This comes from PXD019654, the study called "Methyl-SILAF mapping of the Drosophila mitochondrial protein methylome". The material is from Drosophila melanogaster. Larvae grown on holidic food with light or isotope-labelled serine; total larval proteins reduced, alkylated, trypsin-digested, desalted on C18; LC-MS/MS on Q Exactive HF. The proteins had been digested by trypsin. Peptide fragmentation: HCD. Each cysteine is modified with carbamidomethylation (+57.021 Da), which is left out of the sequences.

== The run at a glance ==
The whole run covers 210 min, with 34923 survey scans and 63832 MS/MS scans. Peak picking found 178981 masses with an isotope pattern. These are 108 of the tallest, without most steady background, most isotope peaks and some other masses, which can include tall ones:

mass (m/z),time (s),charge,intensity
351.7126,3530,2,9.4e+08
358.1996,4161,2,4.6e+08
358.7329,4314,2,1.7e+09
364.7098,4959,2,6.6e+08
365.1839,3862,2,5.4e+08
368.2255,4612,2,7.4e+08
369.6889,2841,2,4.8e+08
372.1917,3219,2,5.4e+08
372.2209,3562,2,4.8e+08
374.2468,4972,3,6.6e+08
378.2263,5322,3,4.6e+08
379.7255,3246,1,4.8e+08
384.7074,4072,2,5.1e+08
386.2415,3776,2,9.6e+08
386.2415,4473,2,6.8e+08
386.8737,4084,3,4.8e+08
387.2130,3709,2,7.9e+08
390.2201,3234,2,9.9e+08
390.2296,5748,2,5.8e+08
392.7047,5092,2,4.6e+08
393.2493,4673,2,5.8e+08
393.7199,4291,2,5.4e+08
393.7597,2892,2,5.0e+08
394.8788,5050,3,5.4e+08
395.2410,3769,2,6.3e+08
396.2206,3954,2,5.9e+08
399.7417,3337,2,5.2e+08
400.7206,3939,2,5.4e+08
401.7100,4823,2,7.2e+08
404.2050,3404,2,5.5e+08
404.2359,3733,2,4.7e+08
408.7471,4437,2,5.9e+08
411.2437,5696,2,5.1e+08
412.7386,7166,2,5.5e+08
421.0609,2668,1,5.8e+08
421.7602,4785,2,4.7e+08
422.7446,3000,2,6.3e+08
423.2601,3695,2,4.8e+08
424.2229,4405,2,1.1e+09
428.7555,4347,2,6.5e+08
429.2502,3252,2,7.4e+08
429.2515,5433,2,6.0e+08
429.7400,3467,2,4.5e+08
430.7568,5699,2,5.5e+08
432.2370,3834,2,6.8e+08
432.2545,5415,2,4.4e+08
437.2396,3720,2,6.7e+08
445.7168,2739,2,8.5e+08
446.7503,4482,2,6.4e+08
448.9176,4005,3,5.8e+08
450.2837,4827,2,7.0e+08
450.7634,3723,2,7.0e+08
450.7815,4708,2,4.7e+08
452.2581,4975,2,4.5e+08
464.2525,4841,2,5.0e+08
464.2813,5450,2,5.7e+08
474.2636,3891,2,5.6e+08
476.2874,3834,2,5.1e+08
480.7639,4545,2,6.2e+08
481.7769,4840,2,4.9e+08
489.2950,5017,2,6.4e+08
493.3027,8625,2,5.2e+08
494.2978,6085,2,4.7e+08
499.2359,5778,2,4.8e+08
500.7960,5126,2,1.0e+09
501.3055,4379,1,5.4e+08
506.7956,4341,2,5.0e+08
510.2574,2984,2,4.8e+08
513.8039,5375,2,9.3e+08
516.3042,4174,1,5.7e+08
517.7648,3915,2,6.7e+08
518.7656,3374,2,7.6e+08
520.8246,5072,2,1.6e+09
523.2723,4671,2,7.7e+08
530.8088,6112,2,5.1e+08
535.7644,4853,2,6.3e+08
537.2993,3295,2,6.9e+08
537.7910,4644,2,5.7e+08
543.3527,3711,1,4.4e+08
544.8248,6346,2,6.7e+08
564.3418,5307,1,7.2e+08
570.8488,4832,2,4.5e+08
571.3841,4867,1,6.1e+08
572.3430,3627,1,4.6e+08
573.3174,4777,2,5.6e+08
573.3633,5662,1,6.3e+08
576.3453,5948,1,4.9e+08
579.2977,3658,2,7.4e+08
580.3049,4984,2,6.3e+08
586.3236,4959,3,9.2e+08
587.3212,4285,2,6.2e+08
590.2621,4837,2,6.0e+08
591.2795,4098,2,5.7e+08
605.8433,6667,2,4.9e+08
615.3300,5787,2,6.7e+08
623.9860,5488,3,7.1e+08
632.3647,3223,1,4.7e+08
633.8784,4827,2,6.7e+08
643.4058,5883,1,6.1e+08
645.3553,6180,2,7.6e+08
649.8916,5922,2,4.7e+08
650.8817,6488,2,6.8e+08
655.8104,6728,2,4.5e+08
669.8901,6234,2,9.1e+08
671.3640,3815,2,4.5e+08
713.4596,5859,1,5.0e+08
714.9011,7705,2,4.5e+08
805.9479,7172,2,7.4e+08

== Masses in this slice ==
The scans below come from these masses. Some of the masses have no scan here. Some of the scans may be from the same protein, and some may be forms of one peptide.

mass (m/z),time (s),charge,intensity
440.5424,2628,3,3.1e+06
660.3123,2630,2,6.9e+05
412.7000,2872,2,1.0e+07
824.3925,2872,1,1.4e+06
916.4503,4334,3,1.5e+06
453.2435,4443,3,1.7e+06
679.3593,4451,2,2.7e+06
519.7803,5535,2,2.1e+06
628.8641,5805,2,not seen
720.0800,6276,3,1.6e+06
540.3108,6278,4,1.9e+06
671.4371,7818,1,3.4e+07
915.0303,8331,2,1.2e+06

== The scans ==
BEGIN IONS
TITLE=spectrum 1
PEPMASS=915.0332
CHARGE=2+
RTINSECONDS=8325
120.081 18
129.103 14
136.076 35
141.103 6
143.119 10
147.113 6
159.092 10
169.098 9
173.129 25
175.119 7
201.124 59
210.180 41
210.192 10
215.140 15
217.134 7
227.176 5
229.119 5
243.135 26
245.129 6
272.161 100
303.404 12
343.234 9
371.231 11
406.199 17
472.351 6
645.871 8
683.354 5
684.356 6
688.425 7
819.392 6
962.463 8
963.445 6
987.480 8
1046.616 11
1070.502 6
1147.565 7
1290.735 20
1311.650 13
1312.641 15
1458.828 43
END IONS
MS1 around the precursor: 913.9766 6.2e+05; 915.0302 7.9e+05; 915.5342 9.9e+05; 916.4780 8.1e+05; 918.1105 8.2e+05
Plausible peptides: {"TVAVPAPFSGTLTDILVK": "strong"}
From: Dihydrolipoyllysine-residue succinyltransferase component of 2-oxoglutarate dehydrogenase complex, mitochondrial (Dlst, Q9VGQ1)
Peaks accounted for: 120.081: imm F | 129.103: y1-H2O | 141.103: int. PA-CO | 147.113: y1 | 169.098: int. PA | 173.129: a2 | 201.124: b2 | 215.140: int. TL | 217.134: int. PF-CO | 227.176: int. IL | 229.119: int. DI | 245.129: int. PF | 272.161: b3 | 343.234: a4 | 371.231: b4 | 472.351: y4 | 645.871: y12++ | 688.425: y6 | 1046.616: y10 | 1290.735: y12 | 1458.828: y14

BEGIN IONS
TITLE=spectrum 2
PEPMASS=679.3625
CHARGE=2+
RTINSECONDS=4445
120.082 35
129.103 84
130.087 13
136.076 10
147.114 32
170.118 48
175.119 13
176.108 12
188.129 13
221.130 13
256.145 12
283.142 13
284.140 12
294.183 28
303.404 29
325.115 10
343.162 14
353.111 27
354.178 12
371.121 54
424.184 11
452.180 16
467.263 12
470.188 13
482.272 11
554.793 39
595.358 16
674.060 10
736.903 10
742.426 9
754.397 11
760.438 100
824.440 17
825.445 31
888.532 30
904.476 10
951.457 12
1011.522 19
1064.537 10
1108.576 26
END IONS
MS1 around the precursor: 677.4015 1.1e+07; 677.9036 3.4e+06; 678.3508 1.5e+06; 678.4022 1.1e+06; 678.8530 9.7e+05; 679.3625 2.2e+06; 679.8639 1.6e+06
Plausible peptides: {"D(-h2o)GDTVKPGQALFK": "very weak", "DGD(-h2o)TVKPGQALFK": "very weak", "DGDT(-h2o)VKPGQALFK": "very weak"}
From: Dihydrolipoyllysine-residue succinyltransferase component of 2-oxoglutarate dehydrogenase complex, mitochondrial (Dlst, Q9VGQ1)
Peaks accounted for, taking the likeliest candidate: 120.082: imm F | 129.103: y1-H2O | 130.087: y1-NH3 | 147.114: y1 | 283.142: int. PGQ | 294.183: y2 | 353.111: b4-H2O | 354.178: int. PGQA | 371.121: b4 | 452.180: b5-H2O | 467.263: int. PGQAL | 470.188: b5 | 760.438: y7 | 888.532: y8 | 951.457: b10 | 1064.537: b11

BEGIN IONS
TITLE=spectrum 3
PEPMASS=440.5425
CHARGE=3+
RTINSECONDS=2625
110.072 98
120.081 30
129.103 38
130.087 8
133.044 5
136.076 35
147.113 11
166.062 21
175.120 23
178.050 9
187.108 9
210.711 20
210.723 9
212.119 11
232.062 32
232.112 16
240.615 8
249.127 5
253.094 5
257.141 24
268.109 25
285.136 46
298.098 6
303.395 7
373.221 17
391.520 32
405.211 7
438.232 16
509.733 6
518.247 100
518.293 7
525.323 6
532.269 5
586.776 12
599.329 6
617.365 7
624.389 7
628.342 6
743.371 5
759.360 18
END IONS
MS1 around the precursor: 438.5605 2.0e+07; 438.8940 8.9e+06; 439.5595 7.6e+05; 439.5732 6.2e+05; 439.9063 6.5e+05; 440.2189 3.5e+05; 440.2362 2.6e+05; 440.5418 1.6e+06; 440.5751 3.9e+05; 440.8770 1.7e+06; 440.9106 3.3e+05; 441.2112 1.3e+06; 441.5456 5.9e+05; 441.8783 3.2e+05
Plausible peptides: {"FHCVCSRPTR": "very strong"}
From: RH13070p (mRpS28, Q8SX15)
Peaks accounted for: 110.072: imm H | 120.081: imm F | 133.044: imm C(cam) | 175.120: y1 | 257.141: a2 | 285.136: b2 | 298.098: int. HC | 373.221: y3 | 391.520: y9+++ | 438.232: y7++ | 509.733: y8-NH3++ | 518.247: y8++ | 586.776: y9++ | 599.329: y5-NH3 | 759.360: y6-NH3

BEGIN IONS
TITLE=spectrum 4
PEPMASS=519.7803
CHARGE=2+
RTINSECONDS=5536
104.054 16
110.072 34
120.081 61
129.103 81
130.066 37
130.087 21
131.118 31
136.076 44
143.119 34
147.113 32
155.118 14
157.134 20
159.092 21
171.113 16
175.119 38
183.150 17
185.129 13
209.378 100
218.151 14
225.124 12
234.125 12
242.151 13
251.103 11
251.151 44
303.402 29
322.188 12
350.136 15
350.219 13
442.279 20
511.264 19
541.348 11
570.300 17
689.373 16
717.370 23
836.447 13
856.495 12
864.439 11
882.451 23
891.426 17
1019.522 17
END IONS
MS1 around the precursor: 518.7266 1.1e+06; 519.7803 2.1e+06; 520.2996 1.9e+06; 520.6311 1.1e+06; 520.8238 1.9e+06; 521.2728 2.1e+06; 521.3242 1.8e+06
Plausible peptides: {"RGIENFFR": "moderate"}
From: GH15894p (cg2736, Q9W0X1), if the peptide is right
Peaks accounted for: 120.081: imm F | 175.119: y1 | 322.188: y2 | 511.264: precursor-NH3++ | 570.300: b5 | 689.373: a6 | 717.370: b6 | 836.447: a7 | 864.439: b7 | 882.451: y7

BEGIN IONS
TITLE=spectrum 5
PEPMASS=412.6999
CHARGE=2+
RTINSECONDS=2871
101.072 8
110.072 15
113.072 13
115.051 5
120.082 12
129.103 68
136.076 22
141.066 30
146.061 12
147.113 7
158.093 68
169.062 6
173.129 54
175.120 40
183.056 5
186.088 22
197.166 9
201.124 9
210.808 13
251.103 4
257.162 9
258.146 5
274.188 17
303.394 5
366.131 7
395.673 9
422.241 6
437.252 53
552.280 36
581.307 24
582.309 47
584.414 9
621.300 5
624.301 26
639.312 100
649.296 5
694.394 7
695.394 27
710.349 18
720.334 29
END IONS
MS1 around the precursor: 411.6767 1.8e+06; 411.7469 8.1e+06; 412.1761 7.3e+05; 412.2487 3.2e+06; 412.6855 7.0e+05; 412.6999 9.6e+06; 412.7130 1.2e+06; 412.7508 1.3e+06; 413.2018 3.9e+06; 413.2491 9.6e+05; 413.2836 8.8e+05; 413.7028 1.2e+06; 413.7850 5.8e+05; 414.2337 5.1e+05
Plausible peptides: {"NASDYVR": "very strong"}
From: RH13070p (mRpS28, Q8SX15)
Peaks accounted for: 136.076: imm Y | 158.093: a2 | 169.062: b2-NH3 | 175.120: y1 | 186.088: b2 | 257.162: y2-NH3 | 274.188: y2 | 366.131: int. SDY | 437.252: y3 | 552.280: y4 | 621.300: y5-H2O | 639.312: y5 | 710.349: y6

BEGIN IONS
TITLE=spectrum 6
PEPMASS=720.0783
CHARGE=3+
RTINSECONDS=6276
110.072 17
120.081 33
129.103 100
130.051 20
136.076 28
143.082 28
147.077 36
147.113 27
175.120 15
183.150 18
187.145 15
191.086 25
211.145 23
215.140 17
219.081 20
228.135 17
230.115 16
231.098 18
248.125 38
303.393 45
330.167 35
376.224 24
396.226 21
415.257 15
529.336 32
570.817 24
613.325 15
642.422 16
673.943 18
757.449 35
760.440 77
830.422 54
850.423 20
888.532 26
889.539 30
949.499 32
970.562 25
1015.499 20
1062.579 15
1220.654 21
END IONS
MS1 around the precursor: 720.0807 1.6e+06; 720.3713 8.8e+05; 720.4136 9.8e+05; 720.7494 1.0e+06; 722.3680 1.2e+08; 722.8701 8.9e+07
Plausible peptides: {"LTDILVKDGDTVKPGQALFK": "strong"}
From: Dihydrolipoyllysine-residue succinyltransferase component of 2-oxoglutarate dehydrogenase complex, mitochondrial (Dlst, Q9VGQ1)
Peaks accounted for: 120.081: imm F | 129.103: y1-H2O | 147.113: y1 | 187.145: a2 | 215.140: b2 | 330.167: b3 | 760.440: y7 | 888.532: y8

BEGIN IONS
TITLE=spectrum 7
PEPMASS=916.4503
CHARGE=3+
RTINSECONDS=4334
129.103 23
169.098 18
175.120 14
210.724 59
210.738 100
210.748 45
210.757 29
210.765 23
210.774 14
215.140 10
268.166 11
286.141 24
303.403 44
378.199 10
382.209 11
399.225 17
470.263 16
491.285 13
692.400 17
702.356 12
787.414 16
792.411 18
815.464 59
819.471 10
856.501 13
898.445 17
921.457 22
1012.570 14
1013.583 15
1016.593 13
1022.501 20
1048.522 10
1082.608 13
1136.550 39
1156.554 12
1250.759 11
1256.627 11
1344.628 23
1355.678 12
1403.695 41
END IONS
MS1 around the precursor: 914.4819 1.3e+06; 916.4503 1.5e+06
Plausible peptides: {"ISGNTEKPAEESTPAVNTETAEIGSSK": "strong"}
From: RH13070p (mRpS28, Q8SX15)
Peaks accounted for: 129.103: y1-H2O | 268.166: int. PAV | 286.141: int. STP | 378.199: y4 | 382.209: int. PAVN | 491.285: y5 | 702.356: y14++ | 792.411: y8 | 898.445: b9 | 921.457: y9 | 1022.501: y10 | 1136.550: y11 | 1156.554: b11 | 1344.628: b13 | 1403.695: y14

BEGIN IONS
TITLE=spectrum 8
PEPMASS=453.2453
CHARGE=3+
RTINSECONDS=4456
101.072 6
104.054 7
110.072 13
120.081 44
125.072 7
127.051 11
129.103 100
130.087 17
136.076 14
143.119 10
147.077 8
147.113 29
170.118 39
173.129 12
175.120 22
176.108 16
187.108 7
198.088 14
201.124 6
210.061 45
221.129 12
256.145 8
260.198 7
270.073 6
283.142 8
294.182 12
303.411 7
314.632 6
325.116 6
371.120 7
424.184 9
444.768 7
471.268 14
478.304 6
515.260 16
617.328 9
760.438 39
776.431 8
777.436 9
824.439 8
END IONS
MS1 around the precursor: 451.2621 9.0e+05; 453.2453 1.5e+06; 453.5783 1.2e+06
Plausible peptides: {"D(-h2o)GDTVKPGQALFK": "weak", "DGD(-h2o)TVKPGQALFK": "weak"}
From: Dihydrolipoyllysine-residue succinyltransferase component of 2-oxoglutarate dehydrogenase complex, mitochondrial (Dlst, Q9VGQ1)
Peaks accounted for, taking the likeliest candidate: 101.072: imm Q | 120.081: imm F | 127.051: a2 | 129.103: y1-H2O | 130.087: y1-NH3 | 147.113: y1 | 270.073: b3 | 283.142: int. PGQ | 294.182: y2 | 371.120: b4 | 444.768: y8++ | 478.304: y4 | 760.438: y7

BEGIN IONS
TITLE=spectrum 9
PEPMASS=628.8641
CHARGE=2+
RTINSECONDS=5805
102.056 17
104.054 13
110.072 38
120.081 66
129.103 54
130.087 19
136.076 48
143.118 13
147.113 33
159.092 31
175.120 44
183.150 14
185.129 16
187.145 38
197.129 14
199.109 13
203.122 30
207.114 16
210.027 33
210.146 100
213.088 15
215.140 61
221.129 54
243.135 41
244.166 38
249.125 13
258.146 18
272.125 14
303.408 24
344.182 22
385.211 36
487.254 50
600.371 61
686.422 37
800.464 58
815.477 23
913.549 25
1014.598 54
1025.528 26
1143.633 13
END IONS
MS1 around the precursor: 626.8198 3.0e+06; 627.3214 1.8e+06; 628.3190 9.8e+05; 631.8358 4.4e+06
Plausible peptides: {"IETLNGEVIIR": "very strong"}
From: GH15894p (cg2736, Q9W0X1)
Peaks accounted for: 102.056: imm E | 175.120: y1 | 215.140: a2 | 243.135: b2 | 344.182: b3 | 686.422: y6 | 800.464: y7 | 913.549: y8 | 1014.598: y9 | 1143.633: y10

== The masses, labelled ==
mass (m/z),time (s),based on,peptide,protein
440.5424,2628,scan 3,FHCVCSRPTR,mRpS28
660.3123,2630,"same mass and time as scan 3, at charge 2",FHCVCSRPTR,mRpS28
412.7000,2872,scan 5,NASDYVR,mRpS28
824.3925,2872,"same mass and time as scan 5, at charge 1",NASDYVR,mRpS28
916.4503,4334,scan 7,ISGNTEKPAEESTPAVNTETAEIGSSK,mRpS28
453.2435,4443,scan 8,D(-h2o)GDTVKPGQALFK (site uncertain),Dlst
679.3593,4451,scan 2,D(-h2o)GDTVKPGQALFK (site uncertain),Dlst
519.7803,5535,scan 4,RGIENFFR (uncertain),"GH15894p (Q9W0X1), if the peptide is right"
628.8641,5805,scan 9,IETLNGEVIIR,GH15894p (Q9W0X1)
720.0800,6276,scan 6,LTDILVKDGDTVKPGQALFK,Dlst
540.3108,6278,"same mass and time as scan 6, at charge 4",LTDILVKDGDTVKPGQALFK,Dlst
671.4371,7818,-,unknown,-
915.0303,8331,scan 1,TVAVPAPFSGTLTDILVK,Dlst

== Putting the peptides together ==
- Scans 1, 2, 6 and 8: 3 peptides of Dihydrolipoyllysine-residue succinyltransferase component of 2-oxoglutarate dehydrogenase complex, mitochondrial (Dlst, Q9VGQ1). These scans cover residues 118-148 of its 468 residues.
- Scans 3, 5 and 7: 3 peptides of RH13070p (mRpS28, Q8SX15). These scans cover residues 30-56 and 122-138 of its 194 residues.